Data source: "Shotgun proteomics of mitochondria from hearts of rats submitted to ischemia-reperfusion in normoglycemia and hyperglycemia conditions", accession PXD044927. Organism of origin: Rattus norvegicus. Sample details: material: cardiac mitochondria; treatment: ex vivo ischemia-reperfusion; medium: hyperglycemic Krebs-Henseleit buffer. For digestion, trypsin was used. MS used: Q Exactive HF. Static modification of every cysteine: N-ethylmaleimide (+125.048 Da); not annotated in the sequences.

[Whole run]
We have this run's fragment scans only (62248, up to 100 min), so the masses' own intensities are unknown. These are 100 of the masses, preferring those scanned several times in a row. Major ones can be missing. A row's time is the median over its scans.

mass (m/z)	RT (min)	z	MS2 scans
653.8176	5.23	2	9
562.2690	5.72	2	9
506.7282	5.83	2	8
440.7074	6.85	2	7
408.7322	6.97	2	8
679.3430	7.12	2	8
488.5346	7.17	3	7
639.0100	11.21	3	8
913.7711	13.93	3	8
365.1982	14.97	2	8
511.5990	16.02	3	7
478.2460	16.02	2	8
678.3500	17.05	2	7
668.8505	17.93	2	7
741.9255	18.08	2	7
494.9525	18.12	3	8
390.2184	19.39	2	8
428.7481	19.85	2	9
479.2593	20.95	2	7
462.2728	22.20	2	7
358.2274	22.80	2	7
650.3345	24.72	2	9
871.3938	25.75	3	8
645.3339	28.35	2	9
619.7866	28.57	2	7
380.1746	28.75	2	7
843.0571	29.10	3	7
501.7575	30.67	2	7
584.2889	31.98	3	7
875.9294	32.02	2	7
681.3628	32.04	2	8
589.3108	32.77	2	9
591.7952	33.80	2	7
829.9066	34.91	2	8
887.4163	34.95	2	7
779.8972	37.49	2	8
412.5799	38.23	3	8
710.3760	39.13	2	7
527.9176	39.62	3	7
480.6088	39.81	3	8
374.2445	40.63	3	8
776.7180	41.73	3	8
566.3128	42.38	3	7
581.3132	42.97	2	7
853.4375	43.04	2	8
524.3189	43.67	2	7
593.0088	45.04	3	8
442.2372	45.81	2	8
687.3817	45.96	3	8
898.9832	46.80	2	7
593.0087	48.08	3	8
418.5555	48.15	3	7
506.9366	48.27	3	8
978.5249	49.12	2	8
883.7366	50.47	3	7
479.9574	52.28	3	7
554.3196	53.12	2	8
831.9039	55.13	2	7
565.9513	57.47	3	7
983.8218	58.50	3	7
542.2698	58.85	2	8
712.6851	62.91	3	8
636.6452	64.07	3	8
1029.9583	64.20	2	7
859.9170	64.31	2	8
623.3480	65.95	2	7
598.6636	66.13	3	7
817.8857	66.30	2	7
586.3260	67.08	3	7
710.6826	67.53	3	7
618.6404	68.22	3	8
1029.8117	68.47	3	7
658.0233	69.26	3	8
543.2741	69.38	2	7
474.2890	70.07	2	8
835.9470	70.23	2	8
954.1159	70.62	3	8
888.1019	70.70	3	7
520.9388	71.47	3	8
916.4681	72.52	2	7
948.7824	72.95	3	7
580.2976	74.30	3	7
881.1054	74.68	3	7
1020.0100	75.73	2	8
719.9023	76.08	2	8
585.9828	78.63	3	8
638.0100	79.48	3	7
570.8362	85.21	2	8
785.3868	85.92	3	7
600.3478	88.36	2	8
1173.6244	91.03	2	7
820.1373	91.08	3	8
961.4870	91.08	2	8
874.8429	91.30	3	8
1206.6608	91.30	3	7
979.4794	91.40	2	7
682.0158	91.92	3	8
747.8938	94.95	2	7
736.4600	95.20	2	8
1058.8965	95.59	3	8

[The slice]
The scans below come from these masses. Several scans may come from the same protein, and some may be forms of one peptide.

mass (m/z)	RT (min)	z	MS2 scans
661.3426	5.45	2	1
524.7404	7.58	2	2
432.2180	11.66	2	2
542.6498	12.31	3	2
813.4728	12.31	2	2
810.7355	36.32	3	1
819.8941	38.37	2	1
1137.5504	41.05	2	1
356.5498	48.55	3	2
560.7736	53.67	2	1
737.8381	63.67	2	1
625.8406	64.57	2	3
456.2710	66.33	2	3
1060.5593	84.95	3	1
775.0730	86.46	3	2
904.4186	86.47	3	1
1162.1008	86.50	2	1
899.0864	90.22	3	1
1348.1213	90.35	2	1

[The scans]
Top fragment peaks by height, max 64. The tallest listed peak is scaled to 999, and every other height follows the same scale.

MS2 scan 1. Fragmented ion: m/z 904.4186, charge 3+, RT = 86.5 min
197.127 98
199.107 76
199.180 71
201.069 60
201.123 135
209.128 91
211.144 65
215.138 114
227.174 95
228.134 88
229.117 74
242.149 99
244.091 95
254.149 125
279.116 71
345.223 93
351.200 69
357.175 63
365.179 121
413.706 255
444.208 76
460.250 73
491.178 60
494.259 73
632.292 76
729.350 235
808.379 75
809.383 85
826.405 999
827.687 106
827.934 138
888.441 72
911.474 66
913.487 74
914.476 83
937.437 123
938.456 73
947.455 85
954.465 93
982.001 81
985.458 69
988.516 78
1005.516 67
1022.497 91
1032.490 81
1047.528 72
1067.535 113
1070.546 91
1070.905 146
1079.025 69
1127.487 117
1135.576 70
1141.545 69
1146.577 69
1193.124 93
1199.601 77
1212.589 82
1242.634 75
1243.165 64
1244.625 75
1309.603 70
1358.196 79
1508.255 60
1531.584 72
Fragment matches:
| m/z | ion |
|---|---|
| 345.223 | y3 |
| 460.250 | y4 |
| 632.292 | y6 |
| 729.350 | y7 |
| 365.179 | y7²⁺ |
| 826.405 | y8 |
| 413.706 | y8²⁺ |
| 954.465 | y9 |
| 1067.535 | y10 |
| 279.116 | b2 |
| 1127.487 | b10 |
| 1531.584 | b14 |
| 808.379 | y8-H2O |
| 809.383 | y8-NH3 |
| 937.437 | y9-NH3 |
| 491.178 | internal DLM[Oxidation]D |
Best match: MFTSGIDLM[Oxidation]DMASDILQPPGDDVAR - tentative; MFTSGIDLMDM[Oxidation]ASDILQPPGDDVAR - speculative
The fragments leave the site open.
From: Delta(3,5)-Delta(2,4)-dienoyl-CoA isomerase, mitochondrial (Ech1, Q62651)

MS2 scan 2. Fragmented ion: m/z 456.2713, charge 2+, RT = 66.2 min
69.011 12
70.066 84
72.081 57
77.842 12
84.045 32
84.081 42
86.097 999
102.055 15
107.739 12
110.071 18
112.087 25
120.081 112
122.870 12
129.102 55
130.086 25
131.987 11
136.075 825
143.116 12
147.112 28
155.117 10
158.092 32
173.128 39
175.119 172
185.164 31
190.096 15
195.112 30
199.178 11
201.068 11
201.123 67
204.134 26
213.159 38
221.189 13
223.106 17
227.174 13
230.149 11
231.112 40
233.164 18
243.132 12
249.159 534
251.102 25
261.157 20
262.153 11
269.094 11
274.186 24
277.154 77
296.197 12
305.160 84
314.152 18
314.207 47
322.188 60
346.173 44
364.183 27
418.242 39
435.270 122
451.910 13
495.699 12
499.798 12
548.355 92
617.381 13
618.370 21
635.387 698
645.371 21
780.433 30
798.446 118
Fragment matches:
| m/z | ion |
|---|---|
| 175.119 | y1 |
| 322.188 | y2 |
| 435.270 | y3 |
| 548.355 | y4 |
| 635.387 | y5 |
| 798.446 | y6 |
| 277.154 | b2 |
| 364.183 | b3 |
| 158.092 | y1-NH3 |
| 305.160 | y2-NH3 |
| 418.242 | y3-NH3 |
| 617.381 | y5-H2O |
| 780.433 | y6-H2O |
| 346.173 | b3-H2O |
| 249.159 | a2 |
| 173.128 | internal SL-CO |
| 199.178 | internal LL-CO |
| 201.123 | internal SL |
| 223.106 | internal YS-CO |
| 227.174 | internal LL |
| 233.164 | internal LF-CO |
| 251.102 | internal YS |
| 261.157 | internal LF |
| 296.197 | internal SLL-H2O |
| 314.207 | internal SLL |
| 86.097 | L/I immonium |
| 112.087 | R-NH3 immonium |
| 120.081 | F immonium |
| 136.075 | Y immonium |
Best match: LYSLLFR - firm
From: Complex III subunit 9 (Uqcr10, A0A9K3Y7E2)

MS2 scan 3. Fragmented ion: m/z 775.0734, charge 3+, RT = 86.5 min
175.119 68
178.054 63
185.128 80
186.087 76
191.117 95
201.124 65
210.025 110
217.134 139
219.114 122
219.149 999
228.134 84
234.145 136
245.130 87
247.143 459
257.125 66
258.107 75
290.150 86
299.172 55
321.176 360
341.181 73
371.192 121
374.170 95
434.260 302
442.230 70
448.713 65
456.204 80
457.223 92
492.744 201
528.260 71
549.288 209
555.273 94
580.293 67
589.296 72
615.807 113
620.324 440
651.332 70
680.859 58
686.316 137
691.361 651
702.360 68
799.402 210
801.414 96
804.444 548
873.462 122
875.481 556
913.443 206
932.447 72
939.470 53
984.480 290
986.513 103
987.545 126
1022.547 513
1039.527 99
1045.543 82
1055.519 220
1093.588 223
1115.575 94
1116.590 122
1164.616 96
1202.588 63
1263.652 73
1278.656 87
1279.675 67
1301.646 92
Fragment matches:
| m/z | ion |
|---|---|
| 234.145 | y2 |
| 321.176 | y3 |
| 434.260 | y4 |
| 549.288 | y5 |
| 620.324 | y6 |
| 691.361 | y7 |
| 804.444 | y8 |
| 875.481 | y9 |
| 1022.547 | y10 |
| 1093.588 | y11 |
| 1164.616 | y12 |
| 1278.656 | y13 |
| 247.143 | b2 |
| 801.414 | b7 |
| 932.447 | b8 |
| 1045.543 | b9 |
| 580.293 | b10²⁺ |
| 615.807 | b11²⁺ |
| 1301.646 | b12 |
| 651.332 | b12²⁺ |
| 219.149 | a2 |
| 185.128 | internal AL |
| 186.087 | internal NA |
| 191.117 | internal AF-CO |
| 201.124 | internal IS |
| 217.134 | internal FP-CO |
| 219.114 | internal AF |
| 228.134 | internal LN |
| 245.130 | internal FP |
| 257.125 | internal NAA |
| 258.107 | internal AAD |
| 290.150 | internal AAF |
| 299.172 | internal LNA |
| 341.181 | internal PDK |
| 371.192 | internal LAAD |
| 555.273 | internal PDKDV |
| 686.316 | internal PDKDVM |
Best match: VFPDKDVMLNAAFALAADISSK - firm
From: Delta(3,5)-Delta(2,4)-dienoyl-CoA isomerase, mitochondrial (Ech1, Q62651)

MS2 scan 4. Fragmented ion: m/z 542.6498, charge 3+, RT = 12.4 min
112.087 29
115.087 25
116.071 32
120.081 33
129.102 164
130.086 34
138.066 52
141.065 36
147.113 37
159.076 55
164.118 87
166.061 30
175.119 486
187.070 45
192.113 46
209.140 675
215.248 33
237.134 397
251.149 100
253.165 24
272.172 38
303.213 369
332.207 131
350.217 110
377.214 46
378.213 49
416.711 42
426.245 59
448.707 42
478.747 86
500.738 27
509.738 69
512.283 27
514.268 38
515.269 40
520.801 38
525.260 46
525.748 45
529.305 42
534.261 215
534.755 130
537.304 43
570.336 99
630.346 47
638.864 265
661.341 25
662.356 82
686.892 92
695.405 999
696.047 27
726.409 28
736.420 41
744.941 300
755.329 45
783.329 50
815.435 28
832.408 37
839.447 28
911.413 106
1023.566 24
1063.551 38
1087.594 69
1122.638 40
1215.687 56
Fragment matches:
| m/z | ion |
|---|---|
| 175.119 | y1 |
| 303.213 | y2 |
| 529.305 | y4 |
| 520.801 | y8²⁺ |
| 570.336 | y9²⁺ |
| 638.864 | y10²⁺ |
| 426.245 | y10³⁺ |
| 695.405 | y11²⁺ |
| 744.941 | y12²⁺ |
| 237.134 | b2 |
| 350.217 | b3 |
| 726.409 | b12²⁺ |
| 512.283 | y4-NH3 |
| 1023.566 | y8-NH3 |
| 1122.638 | y9-NH3 |
| 630.346 | y10-NH3²⁺ |
| 686.892 | y11-NH3²⁺ |
| 736.420 | y12-NH3²⁺ |
| 332.207 | b3-H2O |
| 209.140 | a2 |
| 251.149 | internal LH |
| 112.087 | R-NH3 immonium |
Best match: HVLHVQLNRPEKR - firm
From: Delta(3,5)-Delta(2,4)-dienoyl-CoA isomerase, mitochondrial (Ech1, Q62651)

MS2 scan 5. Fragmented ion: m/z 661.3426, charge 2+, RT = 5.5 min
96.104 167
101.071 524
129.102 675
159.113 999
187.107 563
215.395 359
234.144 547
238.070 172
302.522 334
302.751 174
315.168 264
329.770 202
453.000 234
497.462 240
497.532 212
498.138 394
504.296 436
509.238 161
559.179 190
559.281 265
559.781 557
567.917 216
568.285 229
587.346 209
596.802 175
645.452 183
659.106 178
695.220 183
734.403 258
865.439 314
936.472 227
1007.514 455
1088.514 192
Fragment matches:
| m/z | ion |
|---|---|
| 234.144 | y2 |
| 734.403 | y6 |
| 865.439 | y7 |
| 936.472 | y8 |
| 1007.514 | y9 |
| 568.285 | y10²⁺ |
| 187.107 | b2 |
| 315.168 | b3 |
| 129.102 | y1-H2O |
| 587.346 | y5-H2O |
| 559.281 | y10-H2O²⁺ |
| 559.781 | y10-NH3²⁺ |
| 159.113 | a2 |
| 101.071 | Q immonium |
Best match: SVQAAMEKKDSK - firm
From: Delta(3,5)-Delta(2,4)-dienoyl-CoA isomerase, mitochondrial (Ech1, Q62651)

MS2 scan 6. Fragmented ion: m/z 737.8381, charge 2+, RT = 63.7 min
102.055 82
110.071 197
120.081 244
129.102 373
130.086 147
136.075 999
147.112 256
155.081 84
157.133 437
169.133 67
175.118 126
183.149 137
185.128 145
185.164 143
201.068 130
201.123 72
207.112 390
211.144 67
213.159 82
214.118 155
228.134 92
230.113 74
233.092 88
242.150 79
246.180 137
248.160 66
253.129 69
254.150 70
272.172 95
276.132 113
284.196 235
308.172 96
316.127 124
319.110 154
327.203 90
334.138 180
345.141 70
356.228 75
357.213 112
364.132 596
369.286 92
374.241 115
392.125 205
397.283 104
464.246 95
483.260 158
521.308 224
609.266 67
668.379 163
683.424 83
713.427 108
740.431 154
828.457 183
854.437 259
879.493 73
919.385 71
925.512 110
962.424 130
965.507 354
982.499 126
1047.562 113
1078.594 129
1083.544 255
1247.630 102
Fragment matches:
| m/z | ion |
|---|---|
| 147.112 | y1 |
| 246.180 | y2 |
| 374.241 | y3 |
| 521.308 | y4 |
| 668.379 | y5 |
| 854.437 | y7 |
| 982.499 | y8 |
| 1083.544 | y9 |
| 392.125 | b2 |
| 129.102 | y1-H2O |
| 130.086 | y1-NH3 |
| 356.228 | y3-H2O |
| 357.213 | y3-NH3 |
| 364.132 | a2 |
| 334.138 | internal DAF |
| 345.141 | internal TQD |
| 120.081 | F immonium |
| 136.075 | Y immonium |
Best match: YCTQDAFFQVK - firm
From: Delta(3,5)-Delta(2,4)-dienoyl-CoA isomerase, mitochondrial (Ech1, Q62651)

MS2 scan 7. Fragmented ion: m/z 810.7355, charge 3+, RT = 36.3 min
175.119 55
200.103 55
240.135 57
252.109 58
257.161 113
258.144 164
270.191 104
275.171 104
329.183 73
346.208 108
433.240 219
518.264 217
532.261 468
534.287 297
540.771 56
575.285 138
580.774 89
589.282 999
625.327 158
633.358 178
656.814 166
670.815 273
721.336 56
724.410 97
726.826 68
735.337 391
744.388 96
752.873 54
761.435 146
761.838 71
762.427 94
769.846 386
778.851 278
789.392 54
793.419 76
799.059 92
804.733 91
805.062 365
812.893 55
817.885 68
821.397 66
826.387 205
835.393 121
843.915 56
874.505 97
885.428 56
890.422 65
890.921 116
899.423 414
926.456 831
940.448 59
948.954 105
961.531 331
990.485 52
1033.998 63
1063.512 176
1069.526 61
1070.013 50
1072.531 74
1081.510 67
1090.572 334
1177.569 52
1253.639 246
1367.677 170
Fragment matches:
| m/z | ion |
|---|---|
| 275.171 | y2 |
| 346.208 | y3 |
| 433.240 | y4 |
| 534.287 | y5 |
| 633.358 | y6 |
| 874.505 | y8 |
| 961.531 | y9 |
| 1090.572 | y10 |
| 1253.639 | y11 |
| 1367.677 | y12 |
| 752.873 | y13²⁺ |
| 270.191 | b2 |
| 625.327 | b5 |
| 926.456 | b8 |
| 1063.512 | b9 |
| 532.261 | b9²⁺ |
| 1177.569 | b10 |
| 589.282 | b10²⁺ |
| 670.815 | b11²⁺ |
| 735.337 | b12²⁺ |
| 778.851 | b13²⁺ |
| 835.393 | b14²⁺ |
| 899.423 | b15²⁺ |
| 948.954 | b16²⁺ |
| 257.161 | y2-H2O |
| 258.144 | y2-NH3 |
| 329.183 | y3-NH3 |
| 744.388 | y7-NH3 |
| 175.119 | b3-H2O²⁺ |
| 240.135 | b4-NH3²⁺ |
| 793.419 | b7-H2O |
| 580.774 | b10-NH3²⁺ |
| 726.826 | b12-NH3²⁺ |
| 769.846 | b13-H2O²⁺ |
| 826.387 | b14-H2O²⁺ |
| 890.422 | b15-H2O²⁺ |
| 940.448 | b16-NH3²⁺ |
| 1033.998 | b18-H2O²⁺ |
| 804.733 | precursor-H2O³⁺ |
| 805.062 | precursor-NH3³⁺ |
| 200.103 | internal AQ |
| 252.109 | internal HN |
| 890.921 | b15-H2O²⁺ isotope |
Best match: RIPEEVSDHNYESIQVTSAQK - firm
From: Delta(3,5)-Delta(2,4)-dienoyl-CoA isomerase, mitochondrial (Ech1, Q62651)

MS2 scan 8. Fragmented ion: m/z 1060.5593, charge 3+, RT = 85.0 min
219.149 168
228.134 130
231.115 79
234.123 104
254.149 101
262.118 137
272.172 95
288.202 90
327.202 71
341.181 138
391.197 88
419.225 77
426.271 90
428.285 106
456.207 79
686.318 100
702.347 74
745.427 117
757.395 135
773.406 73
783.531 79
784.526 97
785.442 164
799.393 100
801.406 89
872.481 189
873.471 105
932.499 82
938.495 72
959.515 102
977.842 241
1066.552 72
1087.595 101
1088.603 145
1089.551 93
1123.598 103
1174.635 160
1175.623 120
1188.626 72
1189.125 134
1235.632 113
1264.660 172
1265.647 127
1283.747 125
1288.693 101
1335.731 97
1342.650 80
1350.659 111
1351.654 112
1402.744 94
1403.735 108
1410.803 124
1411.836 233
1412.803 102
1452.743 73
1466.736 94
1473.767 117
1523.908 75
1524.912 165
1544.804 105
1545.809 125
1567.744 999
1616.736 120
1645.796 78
Fragment matches:
| m/z | ion |
|---|---|
| 419.225 | y4 |
| 785.442 | y8 |
| 872.481 | y9 |
| 1087.595 | y11 |
| 1174.635 | y12 |
| 1402.744 | y14 |
| 1473.767 | y15 |
| 1544.804 | y16 |
| 938.495 | y19²⁺ |
| 1123.598 | y23²⁺ |
| 1189.125 | y24²⁺ |
| 977.842 | y29³⁺ |
| 702.347 | b6 |
| 801.406 | b7 |
| 1089.551 | b21²⁺ |
| 219.149 | a2 |
| 327.202 | internal ALAA |
| 341.181 | internal PDK |
| 456.207 | internal PDKD |
| 1088.603 | y11 isotope |
| 1403.735 | y14 isotope |
| 1545.809 | y16 isotope |
Best match: VFPDKDVMLN[Deamidated]AAFALAADISSKSPVAVQGSK selected as M+2 - tentative; VFPDKDVMLNAAFALAADISSKSPVAVQGSK selected as M+3 - tentative
A deamidated peptide is hard to tell from a heavier isotope of the unmodified one.
From: Delta(3,5)-Delta(2,4)-dienoyl-CoA isomerase, mitochondrial (Ech1, Q62651)

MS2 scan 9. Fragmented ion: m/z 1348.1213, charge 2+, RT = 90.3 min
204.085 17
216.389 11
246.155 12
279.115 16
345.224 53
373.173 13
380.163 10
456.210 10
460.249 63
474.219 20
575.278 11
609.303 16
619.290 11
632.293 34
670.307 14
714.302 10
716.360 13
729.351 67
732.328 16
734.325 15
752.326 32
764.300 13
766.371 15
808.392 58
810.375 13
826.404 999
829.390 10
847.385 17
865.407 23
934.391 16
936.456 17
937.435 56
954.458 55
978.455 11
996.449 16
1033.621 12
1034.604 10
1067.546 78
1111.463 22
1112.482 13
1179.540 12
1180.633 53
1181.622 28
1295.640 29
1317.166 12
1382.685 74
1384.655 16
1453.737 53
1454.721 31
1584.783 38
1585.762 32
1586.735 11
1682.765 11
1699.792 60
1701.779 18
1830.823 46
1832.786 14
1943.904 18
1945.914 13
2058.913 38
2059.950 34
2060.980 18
Fragment matches:
| m/z | ion |
|---|---|
| 246.155 | y2 |
| 345.224 | y3 |
| 460.249 | y4 |
| 575.278 | y5 |
| 632.293 | y6 |
| 729.351 | y7 |
| 826.404 | y8 |
| 954.458 | y9 |
| 1067.546 | y10 |
| 1180.633 | y11 |
| 1295.640 | y12 |
| 1382.685 | y13 |
| 1453.737 | y14 |
| 1584.783 | y15 |
| 1699.792 | y16 |
| 1830.823 | y17 |
| 1943.904 | y18 |
| 279.115 | b2 |
| 380.163 | b3 |
| 752.326 | b7 |
| 865.407 | b8 |
| 996.449 | b9 |
| 1111.463 | b10 |
| 808.392 | y8-H2O |
| 936.456 | y9-H2O |
| 937.435 | y9-NH3 |
| 1682.765 | y16-NH3 |
| 619.290 | b6-H2O |
| 734.325 | b7-H2O |
| 373.173 | internal SGID |
Best match: MFTSGIDLMDMASDILQPPGDDVAR - firm
From: Delta(3,5)-Delta(2,4)-dienoyl-CoA isomerase, mitochondrial (Ech1, Q62651)

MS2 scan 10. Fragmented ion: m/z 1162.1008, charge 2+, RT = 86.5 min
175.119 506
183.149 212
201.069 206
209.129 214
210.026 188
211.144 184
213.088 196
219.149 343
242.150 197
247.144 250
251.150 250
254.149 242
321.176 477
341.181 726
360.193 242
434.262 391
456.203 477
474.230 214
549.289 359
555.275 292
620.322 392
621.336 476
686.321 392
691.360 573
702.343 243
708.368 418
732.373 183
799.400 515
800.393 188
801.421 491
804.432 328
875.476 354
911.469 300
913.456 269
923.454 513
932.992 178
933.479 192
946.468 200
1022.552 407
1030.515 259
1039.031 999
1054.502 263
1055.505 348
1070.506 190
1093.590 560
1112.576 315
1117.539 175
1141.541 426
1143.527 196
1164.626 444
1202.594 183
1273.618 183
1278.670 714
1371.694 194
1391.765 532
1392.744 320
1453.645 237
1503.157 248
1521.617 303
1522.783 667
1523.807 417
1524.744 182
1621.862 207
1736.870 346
The same neutral mass as scan 3, in a different charge state and at about the same time. The peaks in common include scan 3's y6, y7, y8, y9, y10, y11, y12 and y13.
Fragment matches:
| m/z | ion |
|---|---|
| 321.176 | y3 |
| 434.262 | y4 |
| 549.289 | y5 |
| 620.322 | y6 |
| 691.360 | y7 |
| 804.432 | y8 |
| 875.476 | y9 |
| 1022.552 | y10 |
| 1093.590 | y11 |
| 1164.626 | y12 |
| 1278.670 | y13 |
| 1391.765 | y14 |
| 1522.783 | y15 |
| 1621.862 | y16 |
| 1736.870 | y17 |
| 932.992 | y18²⁺ |
| 1039.031 | y20²⁺ |
| 1112.576 | y21²⁺ |
| 247.144 | b2 |
| 702.343 | b6 |
| 801.421 | b7 |
| 1030.515 | y20-NH3²⁺ |
| 219.149 | a2 |
| 213.088 | internal PD |
| 341.181 | internal PDK |
| 555.275 | internal PDKDV |
| 686.321 | internal PDKDVM |
Best match: VFPDKDVMLNAAFALAADISSK - firm
From: Delta(3,5)-Delta(2,4)-dienoyl-CoA isomerase, mitochondrial (Ech1, Q62651)

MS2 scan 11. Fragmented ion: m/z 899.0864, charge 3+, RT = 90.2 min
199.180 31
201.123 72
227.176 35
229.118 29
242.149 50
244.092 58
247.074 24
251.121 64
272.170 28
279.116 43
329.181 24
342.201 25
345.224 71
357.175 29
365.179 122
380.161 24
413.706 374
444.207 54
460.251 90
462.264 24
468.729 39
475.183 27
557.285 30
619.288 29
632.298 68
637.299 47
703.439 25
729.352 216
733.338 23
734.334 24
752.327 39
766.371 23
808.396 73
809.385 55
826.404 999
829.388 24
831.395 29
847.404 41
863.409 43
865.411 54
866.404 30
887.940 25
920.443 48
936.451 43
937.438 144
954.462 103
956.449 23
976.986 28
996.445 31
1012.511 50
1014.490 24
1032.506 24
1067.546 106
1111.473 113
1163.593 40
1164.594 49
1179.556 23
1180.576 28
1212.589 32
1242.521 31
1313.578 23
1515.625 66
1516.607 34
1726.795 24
Same neutral mass as scan 9, at another charge and at about the same time. Recurring here: scan 9's b10, y3, y4, y6, y7, y8, y9 and y10.
Fragment matches:
| m/z | ion |
|---|---|
| 345.224 | y3 |
| 460.251 | y4 |
| 632.298 | y6 |
| 729.352 | y7 |
| 365.179 | y7²⁺ |
| 826.404 | y8 |
| 413.706 | y8²⁺ |
| 954.462 | y9 |
| 1067.546 | y10 |
| 279.116 | b2 |
| 380.161 | b3 |
| 637.299 | b6 |
| 752.327 | b7 |
| 865.411 | b8 |
| 996.445 | b9 |
| 1111.473 | b10 |
| 1242.521 | b11 |
| 1515.625 | b14 |
| 808.396 | y8-H2O |
| 936.451 | y9-H2O |
| 937.438 | y9-NH3 |
| 468.729 | y9-H2O²⁺ |
| 1163.593 | y11-NH3 |
| 619.288 | b6-H2O |
| 847.404 | b8-H2O |
| 251.121 | a2 |
| 199.180 | internal IL-CO |
| 201.123 | internal ID-CO |
| 227.176 | internal IL |
| 229.118 | internal ID |
| 242.149 | internal LQ |
| 247.074 | internal MD |
| 342.201 | internal IDL |
| 475.183 | internal DLMD |
| 1164.594 | y11-NH3 isotope |
Best match: MFTSGIDLMDMASDILQPPGDDVAR - firm
From: Delta(3,5)-Delta(2,4)-dienoyl-CoA isomerase, mitochondrial (Ech1, Q62651)

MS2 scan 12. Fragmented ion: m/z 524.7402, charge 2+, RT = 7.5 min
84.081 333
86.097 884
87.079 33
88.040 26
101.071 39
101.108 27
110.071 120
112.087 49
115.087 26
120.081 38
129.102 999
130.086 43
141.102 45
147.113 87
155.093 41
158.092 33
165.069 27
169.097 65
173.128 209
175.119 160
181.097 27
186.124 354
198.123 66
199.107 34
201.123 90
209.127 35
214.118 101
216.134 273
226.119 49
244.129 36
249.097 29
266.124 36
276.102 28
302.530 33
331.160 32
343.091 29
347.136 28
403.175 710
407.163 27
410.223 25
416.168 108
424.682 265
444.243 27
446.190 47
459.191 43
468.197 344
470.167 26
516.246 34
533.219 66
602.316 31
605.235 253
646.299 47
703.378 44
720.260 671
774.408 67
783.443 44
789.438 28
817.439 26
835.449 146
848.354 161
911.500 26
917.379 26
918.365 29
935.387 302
Fragment matches:
| m/z | ion |
|---|---|
| 175.119 | y1 |
| 403.175 | y2 |
| 605.235 | y4 |
| 720.260 | y5 |
| 848.354 | y6 |
| 424.682 | y6²⁺ |
| 935.387 | y7 |
| 468.197 | y7²⁺ |
| 201.123 | b2 |
| 444.243 | b4 |
| 646.299 | b6 |
| 158.092 | y1-NH3 |
| 416.168 | y6-NH3²⁺ |
| 917.379 | y7-H2O |
| 918.365 | y7-NH3 |
| 459.191 | y7-H2O²⁺ |
| 173.128 | a2 |
| 198.123 | internal SK-H2O |
| 216.134 | internal SK |
| 244.129 | internal KD |
| 331.160 | internal SKD |
| 446.190 | internal KDSD |
| 84.081 | K-NH3 immonium |
| 86.097 | L/I immonium |
| 88.040 | D immonium |
| 101.108 | K immonium |
| 112.087 | R-NH3 immonium |
Best match: ISKDSDCR - firm
From: Delta(3,5)-Delta(2,4)-dienoyl-CoA isomerase, mitochondrial (Ech1, Q62651)

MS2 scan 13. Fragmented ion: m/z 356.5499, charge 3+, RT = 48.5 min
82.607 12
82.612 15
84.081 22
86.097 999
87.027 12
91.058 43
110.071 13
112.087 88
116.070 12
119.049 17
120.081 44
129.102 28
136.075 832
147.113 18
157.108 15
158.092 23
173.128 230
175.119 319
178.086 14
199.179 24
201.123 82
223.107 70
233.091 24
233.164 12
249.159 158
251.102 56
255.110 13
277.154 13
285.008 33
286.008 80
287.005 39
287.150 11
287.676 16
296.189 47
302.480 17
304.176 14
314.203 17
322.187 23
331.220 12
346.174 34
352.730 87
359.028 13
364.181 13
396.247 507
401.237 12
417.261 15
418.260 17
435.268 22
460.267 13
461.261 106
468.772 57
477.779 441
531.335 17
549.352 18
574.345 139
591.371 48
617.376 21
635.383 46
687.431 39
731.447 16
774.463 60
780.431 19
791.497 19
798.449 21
Compared with scan 2, the neutral mass is about 156.10 Da heavier. Shared peaks include scan 2's b2 and y1. Shifted by that mass: that scan's y3 to 591.371 (y4 here).
Fragment matches:
| m/z | ion |
|---|---|
| 175.119 | y1 |
| 331.220 | y2 |
| 591.371 | y4 |
| 296.189 | y4²⁺ |
| 352.730 | y5²⁺ |
| 396.247 | y6²⁺ |
| 477.779 | y7²⁺ |
| 277.154 | b2 |
| 157.108 | y1-H2O |
| 158.092 | y1-NH3 |
| 461.261 | y3-NH3 |
| 574.345 | y4-NH3 |
| 287.676 | y4-NH3²⁺ |
| 687.431 | y5-NH3 |
| 774.463 | y6-NH3 |
| 468.772 | y7-H2O²⁺ |
| 346.174 | b3-H2O |
| 249.159 | a2 |
| 173.128 | internal SL-CO |
| 201.123 | internal SL |
| 223.107 | internal YS-CO |
| 233.091 | internal YS-H2O |
| 251.102 | internal YS |
| 304.176 | internal FR |
| 417.261 | internal LFR |
| 86.097 | L/I immonium |
| 112.087 | R-NH3 immonium |
| 120.081 | F immonium |
| 136.075 | Y immonium |
Best match: LYSLLFRR - firm
From: Complex III subunit 9 (Uqcr10, A0A9K3Y7E2)

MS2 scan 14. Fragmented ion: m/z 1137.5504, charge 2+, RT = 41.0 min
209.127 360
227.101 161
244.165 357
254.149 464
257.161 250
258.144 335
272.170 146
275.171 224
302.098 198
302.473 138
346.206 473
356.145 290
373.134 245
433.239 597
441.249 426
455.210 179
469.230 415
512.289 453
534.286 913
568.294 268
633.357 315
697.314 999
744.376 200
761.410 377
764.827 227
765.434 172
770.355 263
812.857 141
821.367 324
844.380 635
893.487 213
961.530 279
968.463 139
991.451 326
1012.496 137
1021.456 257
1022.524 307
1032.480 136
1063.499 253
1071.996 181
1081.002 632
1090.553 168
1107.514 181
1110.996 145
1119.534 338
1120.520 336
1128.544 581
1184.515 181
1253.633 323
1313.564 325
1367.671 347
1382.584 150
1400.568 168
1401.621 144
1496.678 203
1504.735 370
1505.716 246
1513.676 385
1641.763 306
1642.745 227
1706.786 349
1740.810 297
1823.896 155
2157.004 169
Against scan 7, the neutral mass is about 156.10 Da lighter. Recurring here: that scan's y3, y4, y5, y6, y9, y10, y11 and y12. Shifted by that mass, divided by the ion's charge: that scan's b5 to 469.230 (b4 here), b8 to 770.355 (b7 here), b10 to 1021.456 (b9 here), b15²⁺ to 821.367 (b14²⁺ here).
Fragment matches:
| m/z | ion |
|---|---|
| 275.171 | y2 |
| 346.206 | y3 |
| 433.239 | y4 |
| 534.286 | y5 |
| 633.357 | y6 |
| 761.410 | y7 |
| 961.530 | y9 |
| 1090.553 | y10 |
| 1253.633 | y11 |
| 1367.671 | y12 |
| 1504.735 | y13 |
| 1706.786 | y15 |
| 1032.480 | y18²⁺ |
| 1081.002 | y19²⁺ |
| 469.230 | b4 |
| 568.294 | b5 |
| 770.355 | b7 |
| 1021.456 | b9 |
| 1184.515 | b10 |
| 1313.564 | b11 |
| 1513.676 | b13 |
| 1641.763 | b14 |
| 821.367 | b14²⁺ |
| 1740.810 | b15 |
| 257.161 | y2-H2O |
| 258.144 | y2-NH3 |
| 744.376 | y7-NH3 |
| 1071.996 | y19-H2O²⁺ |
| 1382.584 | b12-H2O |
| 812.857 | b14-NH3²⁺ |
| 991.451 | b18-H2O²⁺ |
| 1128.544 | precursor-H2O²⁺ |
| 227.101 | internal PE |
| 356.145 | internal PEE |
| 455.210 | internal PEEV |
Best match: IPEEVSDHNYESIQVTSAQK - firm
From: Delta(3,5)-Delta(2,4)-dienoyl-CoA isomerase, mitochondrial (Ech1, Q62651)

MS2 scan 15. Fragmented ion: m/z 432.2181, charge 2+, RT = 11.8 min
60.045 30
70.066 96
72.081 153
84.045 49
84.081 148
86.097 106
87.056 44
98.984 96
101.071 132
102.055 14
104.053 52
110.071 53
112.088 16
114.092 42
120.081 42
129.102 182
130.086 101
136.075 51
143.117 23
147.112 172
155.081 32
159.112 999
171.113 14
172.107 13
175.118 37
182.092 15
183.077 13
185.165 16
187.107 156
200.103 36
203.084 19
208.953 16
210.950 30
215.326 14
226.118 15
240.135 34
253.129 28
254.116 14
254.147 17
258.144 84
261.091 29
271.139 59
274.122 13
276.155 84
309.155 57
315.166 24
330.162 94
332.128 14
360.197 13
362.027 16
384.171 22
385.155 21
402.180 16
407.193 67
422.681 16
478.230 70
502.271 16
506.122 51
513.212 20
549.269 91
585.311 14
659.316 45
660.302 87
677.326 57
Compared with scan 5, this peptide measures about 458.25 Da lighter. Shared peaks include that scan's b2 and b3. Moved by the same mass: that scan's y6 to 276.155 (y2 here), y7 to 407.193 (y3 here), y8 to 478.230 (y4 here), y9 to 549.269 (y5 here).
Fragment matches:
| m/z | ion |
|---|---|
| 147.112 | y1 |
| 276.155 | y2 |
| 407.193 | y3 |
| 478.230 | y4 |
| 549.269 | y5 |
| 677.326 | y6 |
| 187.107 | b2 |
| 315.166 | b3 |
| 129.102 | y1-H2O |
| 130.086 | y1-NH3 |
| 258.144 | y2-H2O |
| 659.316 | y6-H2O |
| 660.302 | y6-NH3 |
| 330.162 | y6-H2O²⁺ |
| 60.045 | a1 |
| 159.112 | a2 |
| 172.107 | internal QA-CO |
| 200.103 | internal QA |
| 203.084 | internal AM |
| 261.091 | internal ME |
| 271.139 | internal QAA |
| 274.122 | internal AAM |
| 332.128 | internal AME |
| 402.180 | internal QAAM |
| 72.081 | V immonium |
| 84.045 | E-H2O immonium |
| 84.081 | K-NH3 immonium |
| 101.071 | Q immonium |
| 102.055 | E immonium |
| 104.053 | M immonium |
Best match: SVQAAMEK - firm
From: Delta(3,5)-Delta(2,4)-dienoyl-CoA isomerase, mitochondrial (Ech1, Q62651)

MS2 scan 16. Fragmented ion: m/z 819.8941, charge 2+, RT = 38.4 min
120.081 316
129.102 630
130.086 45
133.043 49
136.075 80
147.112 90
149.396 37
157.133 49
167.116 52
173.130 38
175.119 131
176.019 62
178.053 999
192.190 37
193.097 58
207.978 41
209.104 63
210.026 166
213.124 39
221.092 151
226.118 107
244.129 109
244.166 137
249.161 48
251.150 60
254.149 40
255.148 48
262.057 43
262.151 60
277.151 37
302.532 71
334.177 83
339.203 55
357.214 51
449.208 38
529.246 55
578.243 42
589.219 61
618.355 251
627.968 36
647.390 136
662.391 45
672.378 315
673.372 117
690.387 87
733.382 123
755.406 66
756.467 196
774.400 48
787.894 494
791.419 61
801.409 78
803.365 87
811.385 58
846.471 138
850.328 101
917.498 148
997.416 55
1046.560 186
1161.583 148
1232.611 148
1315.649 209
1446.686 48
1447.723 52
Fragment matches:
| m/z | ion |
|---|---|
| 175.119 | y1 |
| 262.151 | y2 |
| 618.355 | y6 |
| 733.382 | y7 |
| 846.471 | y8 |
| 917.498 | y9 |
| 1046.560 | y10 |
| 1161.583 | y11 |
| 1232.611 | y12 |
| 1315.649 | y13-CH4SO |
| 1446.686 | y14-CH4SO |
| 529.246 | b5-CH4SO |
| 787.894 | precursor-CH4SO²⁺ |
| 811.385 | precursor-NH3²⁺ |
Best match: KMM[Oxidation]ADEALDSGLVSR - fair; KM[Oxidation]MADEALDSGLVSR - speculative
The fragments leave the site open.
From: Delta(3,5)-Delta(2,4)-dienoyl-CoA isomerase, mitochondrial (Ech1, Q62651)

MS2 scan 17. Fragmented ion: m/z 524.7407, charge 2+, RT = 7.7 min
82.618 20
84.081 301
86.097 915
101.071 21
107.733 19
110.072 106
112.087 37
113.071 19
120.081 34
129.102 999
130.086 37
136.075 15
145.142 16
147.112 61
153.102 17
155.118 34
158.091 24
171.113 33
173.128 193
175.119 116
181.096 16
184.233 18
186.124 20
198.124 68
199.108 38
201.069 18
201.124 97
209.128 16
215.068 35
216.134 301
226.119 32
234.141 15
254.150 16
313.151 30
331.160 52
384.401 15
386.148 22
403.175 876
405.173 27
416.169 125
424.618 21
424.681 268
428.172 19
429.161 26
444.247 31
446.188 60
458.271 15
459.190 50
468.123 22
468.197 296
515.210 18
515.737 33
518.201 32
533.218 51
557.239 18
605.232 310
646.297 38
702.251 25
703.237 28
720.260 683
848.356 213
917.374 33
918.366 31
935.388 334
Same precursor as scan 12 and at about the same time. The peaks in common include scan 12's y1, y2, y4, y5, y6, y6²⁺, y7 and y7²⁺.
Fragment matches:
| m/z | ion |
|---|---|
| 175.119 | y1 |
| 403.175 | y2 |
| 518.201 | y3 |
| 605.232 | y4 |
| 720.260 | y5 |
| 848.356 | y6 |
| 424.681 | y6²⁺ |
| 935.388 | y7 |
| 468.197 | y7²⁺ |
| 201.124 | b2 |
| 444.247 | b4 |
| 646.297 | b6 |
| 158.091 | y1-NH3 |
| 386.148 | y2-NH3 |
| 702.251 | y5-H2O |
| 703.237 | y5-NH3 |
| 416.169 | y6-NH3²⁺ |
| 917.374 | y7-H2O |
| 918.366 | y7-NH3 |
| 459.190 | y7-H2O²⁺ |
| 173.128 | a2 |
| 515.737 | precursor-H2O²⁺ |
| 198.124 | internal SK-H2O |
| 216.134 | internal SK |
| 313.151 | internal SKD-H2O |
| 331.160 | internal SKD |
| 446.188 | internal KDSD |
| 84.081 | K-NH3 immonium |
| 86.097 | L/I immonium |
| 112.087 | R-NH3 immonium |
Best match: ISKDSDCR - firm
From: Delta(3,5)-Delta(2,4)-dienoyl-CoA isomerase, mitochondrial (Ech1, Q62651)

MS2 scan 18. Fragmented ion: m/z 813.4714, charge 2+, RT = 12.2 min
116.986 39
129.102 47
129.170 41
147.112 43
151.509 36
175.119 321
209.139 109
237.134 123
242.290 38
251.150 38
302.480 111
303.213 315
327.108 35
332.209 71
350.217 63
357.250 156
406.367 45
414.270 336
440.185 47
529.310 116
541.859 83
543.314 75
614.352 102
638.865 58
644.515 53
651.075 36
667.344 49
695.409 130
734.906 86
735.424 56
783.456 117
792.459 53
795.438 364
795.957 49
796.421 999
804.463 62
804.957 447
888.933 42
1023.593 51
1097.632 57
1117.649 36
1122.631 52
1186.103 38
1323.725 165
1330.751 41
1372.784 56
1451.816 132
The same neutral mass as scan 4, in a different charge state and at about the same time. Recurring here: scan 4's b2, b3, y1, y2, y4, y10²⁺ and y11²⁺.
Fragment matches:
| m/z | ion |
|---|---|
| 175.119 | y1 |
| 303.213 | y2 |
| 529.310 | y4 |
| 638.865 | y10²⁺ |
| 695.409 | y11²⁺ |
| 237.134 | b2 |
| 350.217 | b3 |
| 1097.632 | b9 |
| 1323.725 | b11 |
| 1451.816 | b12 |
| 1122.631 | y9-NH3 |
| 1372.784 | y11-NH3 |
| 332.209 | b3-H2O |
| 209.139 | a2 |
| 804.463 | precursor-H2O²⁺ |
| 804.957 | precursor-NH3²⁺ |
| 251.150 | internal LH |
Best match: HVLHVQLNRPEKR - good
From: Delta(3,5)-Delta(2,4)-dienoyl-CoA isomerase, mitochondrial (Ech1, Q62651)

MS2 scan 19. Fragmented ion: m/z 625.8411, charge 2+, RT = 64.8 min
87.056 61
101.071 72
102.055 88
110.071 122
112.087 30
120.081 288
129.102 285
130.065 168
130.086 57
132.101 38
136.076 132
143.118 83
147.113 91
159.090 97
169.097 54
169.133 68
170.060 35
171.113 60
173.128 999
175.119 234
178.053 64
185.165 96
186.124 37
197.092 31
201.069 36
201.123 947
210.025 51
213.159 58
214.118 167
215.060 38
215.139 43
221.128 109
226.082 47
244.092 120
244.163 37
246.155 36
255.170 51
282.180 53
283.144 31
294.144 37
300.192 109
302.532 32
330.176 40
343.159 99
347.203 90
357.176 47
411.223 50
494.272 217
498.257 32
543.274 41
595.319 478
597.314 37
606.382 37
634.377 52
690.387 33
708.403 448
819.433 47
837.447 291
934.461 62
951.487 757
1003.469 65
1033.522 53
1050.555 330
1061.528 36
Fragment matches:
| m/z | ion |
|---|---|
| 175.119 | y1 |
| 246.155 | y2 |
| 347.203 | y3 |
| 494.272 | y4 |
| 595.319 | y5 |
| 708.403 | y6 |
| 837.447 | y7 |
| 951.487 | y8 |
| 1050.555 | y9 |
| 201.123 | b2 |
| 300.192 | b3 |
| 543.274 | b5 |
| 330.176 | y3-NH3 |
| 690.387 | y6-H2O |
| 819.433 | y7-H2O |
| 934.461 | y8-NH3 |
| 1033.522 | y9-NH3 |
| 282.180 | b3-H2O |
| 173.128 | a2 |
| 185.165 | internal LV-CO |
| 186.124 | internal VN-CO |
| 213.159 | internal LV |
| 214.118 | internal VN |
| 215.139 | internal LT |
| 226.082 | internal NE-H2O |
| 244.092 | internal NE |
| 343.159 | internal VNE |
| 357.176 | internal NEL |
| 87.056 | N immonium |
| 102.055 | E immonium |
| 112.087 | R-NH3 immonium |
| 120.081 | F immonium |
Best match: SLVNELTFTAR - firm
From: Delta(3,5)-Delta(2,4)-dienoyl-CoA isomerase, mitochondrial (Ech1, Q62651)

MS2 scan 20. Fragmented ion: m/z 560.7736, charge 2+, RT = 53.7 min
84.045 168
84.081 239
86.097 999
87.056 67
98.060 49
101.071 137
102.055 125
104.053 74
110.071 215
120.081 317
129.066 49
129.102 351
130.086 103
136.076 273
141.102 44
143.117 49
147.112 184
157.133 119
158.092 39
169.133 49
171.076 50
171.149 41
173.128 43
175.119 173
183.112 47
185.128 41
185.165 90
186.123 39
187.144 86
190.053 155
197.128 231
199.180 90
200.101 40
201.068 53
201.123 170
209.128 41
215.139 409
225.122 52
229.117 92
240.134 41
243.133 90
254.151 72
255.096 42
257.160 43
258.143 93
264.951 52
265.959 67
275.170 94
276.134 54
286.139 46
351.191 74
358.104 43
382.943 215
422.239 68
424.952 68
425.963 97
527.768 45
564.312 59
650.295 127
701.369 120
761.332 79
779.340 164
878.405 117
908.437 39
Fragment matches:
| m/z | ion |
|---|---|
| 147.112 | y1 |
| 275.170 | y2 |
| 422.239 | y3 |
| 650.295 | y4 |
| 779.340 | y5 |
| 878.405 | y6 |
| 243.133 | b2 |
| 129.102 | y1-H2O |
| 130.086 | y1-NH3 |
| 257.160 | y2-H2O |
| 258.143 | y2-NH3 |
| 761.332 | y5-H2O |
| 225.122 | b2-H2O |
| 102.055 | a1 |
| 215.139 | a2 |
| 84.045 | E-H2O immonium |
| 84.081 | K-NH3 immonium |
| 86.097 | L/I immonium |
| 101.071 | Q immonium |
| 120.081 | F immonium |
Best match: ELVECFQK - firm
From: Delta(3,5)-Delta(2,4)-dienoyl-CoA isomerase, mitochondrial (Ech1, Q62651)

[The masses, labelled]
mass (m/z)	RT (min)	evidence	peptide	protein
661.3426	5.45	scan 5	SVQAAMEKKDSK	Ech1
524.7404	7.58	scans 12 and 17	ISKDSDCR	Ech1
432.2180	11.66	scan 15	SVQAAMEK	Ech1
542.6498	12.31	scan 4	HVLHVQLNRPEKR	Ech1
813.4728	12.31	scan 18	HVLHVQLNRPEKR	Ech1
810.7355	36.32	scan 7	RIPEEVSDHNYESIQVTSAQK	Ech1
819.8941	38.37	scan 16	KMM[Oxidation]ADEALDSGLVSR (site uncertain)	Ech1
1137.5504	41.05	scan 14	IPEEVSDHNYESIQVTSAQK	Ech1
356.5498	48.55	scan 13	LYSLLFRR	Uqcr10
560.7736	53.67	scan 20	ELVECFQK	Ech1
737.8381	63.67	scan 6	YCTQDAFFQVK	Ech1
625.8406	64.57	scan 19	SLVNELTFTAR	Ech1
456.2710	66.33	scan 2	LYSLLFR	Uqcr10
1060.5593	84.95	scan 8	VFPDKDVMLN[Deamidated]AAFALAADISSKSPVAVQGSK selected as M+2 (uncertain)	Ech1
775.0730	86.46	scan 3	VFPDKDVMLNAAFALAADISSK	Ech1
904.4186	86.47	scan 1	MFTSGIDLM[Oxidation]DMASDILQPPGDDVAR (site uncertain)	Ech1
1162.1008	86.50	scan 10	VFPDKDVMLNAAFALAADISSK	Ech1
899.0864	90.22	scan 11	MFTSGIDLMDMASDILQPPGDDVAR	Ech1
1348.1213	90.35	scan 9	MFTSGIDLMDMASDILQPPGDDVAR	Ech1

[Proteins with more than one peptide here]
- Scans 1, 3, 4, 5, 6, 7, 8, 9, 10, 11, 12, 14, 15, 16, 17, 18, 19 and 20: 13 peptides of Delta(3,5)-Delta(2,4)-dienoyl-CoA isomerase, mitochondrial (Ech1, Q62651). These scans cover residues 44-77, 87-102, 112-136, 185-195, 219-275 and 309-320 of its 327 residues.
- Scans 2 and 13: 2 peptides of Complex III subunit 9 (Uqcr10, A0A9K3Y7E2). These scans cover residues 10-17 of its 64 residues.